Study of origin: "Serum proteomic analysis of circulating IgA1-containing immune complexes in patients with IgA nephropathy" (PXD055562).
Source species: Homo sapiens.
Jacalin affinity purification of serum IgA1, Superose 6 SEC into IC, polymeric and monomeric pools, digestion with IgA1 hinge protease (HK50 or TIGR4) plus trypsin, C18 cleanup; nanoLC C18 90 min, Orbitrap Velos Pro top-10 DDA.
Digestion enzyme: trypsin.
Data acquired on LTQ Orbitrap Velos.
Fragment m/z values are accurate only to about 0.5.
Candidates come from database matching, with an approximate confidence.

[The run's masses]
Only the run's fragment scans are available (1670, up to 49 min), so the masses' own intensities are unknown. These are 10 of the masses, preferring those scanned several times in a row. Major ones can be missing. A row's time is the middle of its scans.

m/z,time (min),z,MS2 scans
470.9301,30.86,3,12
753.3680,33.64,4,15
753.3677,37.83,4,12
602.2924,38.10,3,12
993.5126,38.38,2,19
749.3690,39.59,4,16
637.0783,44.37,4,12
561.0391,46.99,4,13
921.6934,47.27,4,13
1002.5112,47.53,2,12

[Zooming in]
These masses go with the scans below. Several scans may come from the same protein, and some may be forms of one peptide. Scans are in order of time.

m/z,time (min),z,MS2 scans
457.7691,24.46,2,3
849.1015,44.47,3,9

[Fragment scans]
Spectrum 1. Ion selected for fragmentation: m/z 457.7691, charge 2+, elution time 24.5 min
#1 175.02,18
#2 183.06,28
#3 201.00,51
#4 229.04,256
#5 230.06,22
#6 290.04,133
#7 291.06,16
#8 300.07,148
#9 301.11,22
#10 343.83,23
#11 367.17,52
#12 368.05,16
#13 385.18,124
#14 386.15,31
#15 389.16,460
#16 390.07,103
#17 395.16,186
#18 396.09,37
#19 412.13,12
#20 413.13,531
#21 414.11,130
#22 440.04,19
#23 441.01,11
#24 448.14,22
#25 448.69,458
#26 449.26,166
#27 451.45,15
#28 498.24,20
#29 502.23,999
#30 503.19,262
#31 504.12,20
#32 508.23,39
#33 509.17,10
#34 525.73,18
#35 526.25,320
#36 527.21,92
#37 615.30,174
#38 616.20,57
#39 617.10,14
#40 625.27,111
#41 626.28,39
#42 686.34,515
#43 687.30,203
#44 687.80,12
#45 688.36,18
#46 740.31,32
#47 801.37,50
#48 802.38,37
Marked peaks:
  201.00 y2-H2O
  389.16 y4
  390.07 y4 13C
  395.16 b4-NH3
  396.09 b4-NH3 13C
  448.69 p-H2O(2+)
  498.24 a5
  503.19 y5
  504.12 y5 13C
  508.23 b5-H2O
  526.25 b5
  527.21 b5 13C
  801.37 y8
Rank 1: LGQLNIGIS
Confidence: 75%
Competing matches: PSDLILTR, probability 5%; other, probability 20%
Another sequence also explains some of the peaks.

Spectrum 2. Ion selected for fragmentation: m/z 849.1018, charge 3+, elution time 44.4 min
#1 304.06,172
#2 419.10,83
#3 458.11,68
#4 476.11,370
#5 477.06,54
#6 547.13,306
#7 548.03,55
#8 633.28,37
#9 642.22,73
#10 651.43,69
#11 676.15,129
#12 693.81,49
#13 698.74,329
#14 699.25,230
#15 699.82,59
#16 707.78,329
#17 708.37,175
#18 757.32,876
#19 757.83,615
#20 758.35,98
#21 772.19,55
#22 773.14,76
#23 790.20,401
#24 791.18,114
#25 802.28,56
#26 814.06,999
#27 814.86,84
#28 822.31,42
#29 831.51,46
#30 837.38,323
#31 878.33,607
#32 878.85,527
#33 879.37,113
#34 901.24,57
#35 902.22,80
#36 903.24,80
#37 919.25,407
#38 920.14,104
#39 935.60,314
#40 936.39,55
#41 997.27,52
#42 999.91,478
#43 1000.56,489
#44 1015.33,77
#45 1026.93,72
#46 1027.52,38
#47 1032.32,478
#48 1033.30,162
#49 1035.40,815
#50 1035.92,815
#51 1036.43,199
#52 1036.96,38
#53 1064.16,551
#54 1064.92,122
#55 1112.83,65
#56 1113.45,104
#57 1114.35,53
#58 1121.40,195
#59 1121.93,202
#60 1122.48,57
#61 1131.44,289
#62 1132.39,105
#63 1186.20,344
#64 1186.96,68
Marked peaks:
  699.25 y13(2+) or b13-H2O(2+)
  708.37 b13(2+)
  757.32 y14(2+)
  878.85 y16(2+)
  1131.44 b10-NH3 or y20(2+)
Rank 1: GVKIEFDEDDGPITVADAWRALK
Confidence: 90%
Competing matches: n/a

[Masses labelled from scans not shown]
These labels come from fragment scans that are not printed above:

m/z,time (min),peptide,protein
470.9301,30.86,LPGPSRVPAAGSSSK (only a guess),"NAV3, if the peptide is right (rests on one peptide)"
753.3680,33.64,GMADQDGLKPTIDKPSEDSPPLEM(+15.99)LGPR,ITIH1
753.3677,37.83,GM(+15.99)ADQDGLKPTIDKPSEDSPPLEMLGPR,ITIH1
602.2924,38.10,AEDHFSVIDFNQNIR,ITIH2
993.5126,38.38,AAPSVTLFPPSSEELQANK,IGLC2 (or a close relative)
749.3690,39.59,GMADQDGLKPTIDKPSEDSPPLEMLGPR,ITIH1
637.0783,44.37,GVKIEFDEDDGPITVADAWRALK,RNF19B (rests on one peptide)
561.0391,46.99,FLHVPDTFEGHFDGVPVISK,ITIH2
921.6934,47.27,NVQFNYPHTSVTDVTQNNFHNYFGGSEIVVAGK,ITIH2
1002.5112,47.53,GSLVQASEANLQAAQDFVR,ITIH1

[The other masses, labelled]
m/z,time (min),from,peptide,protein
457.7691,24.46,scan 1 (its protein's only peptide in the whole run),LGQLNIGIS (uncertain),"GK3, if the peptide is right (rests on one peptide)"
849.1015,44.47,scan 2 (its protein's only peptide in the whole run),GVKIEFDEDDGPITVADAWRALK,RNF19B (rests on one peptide)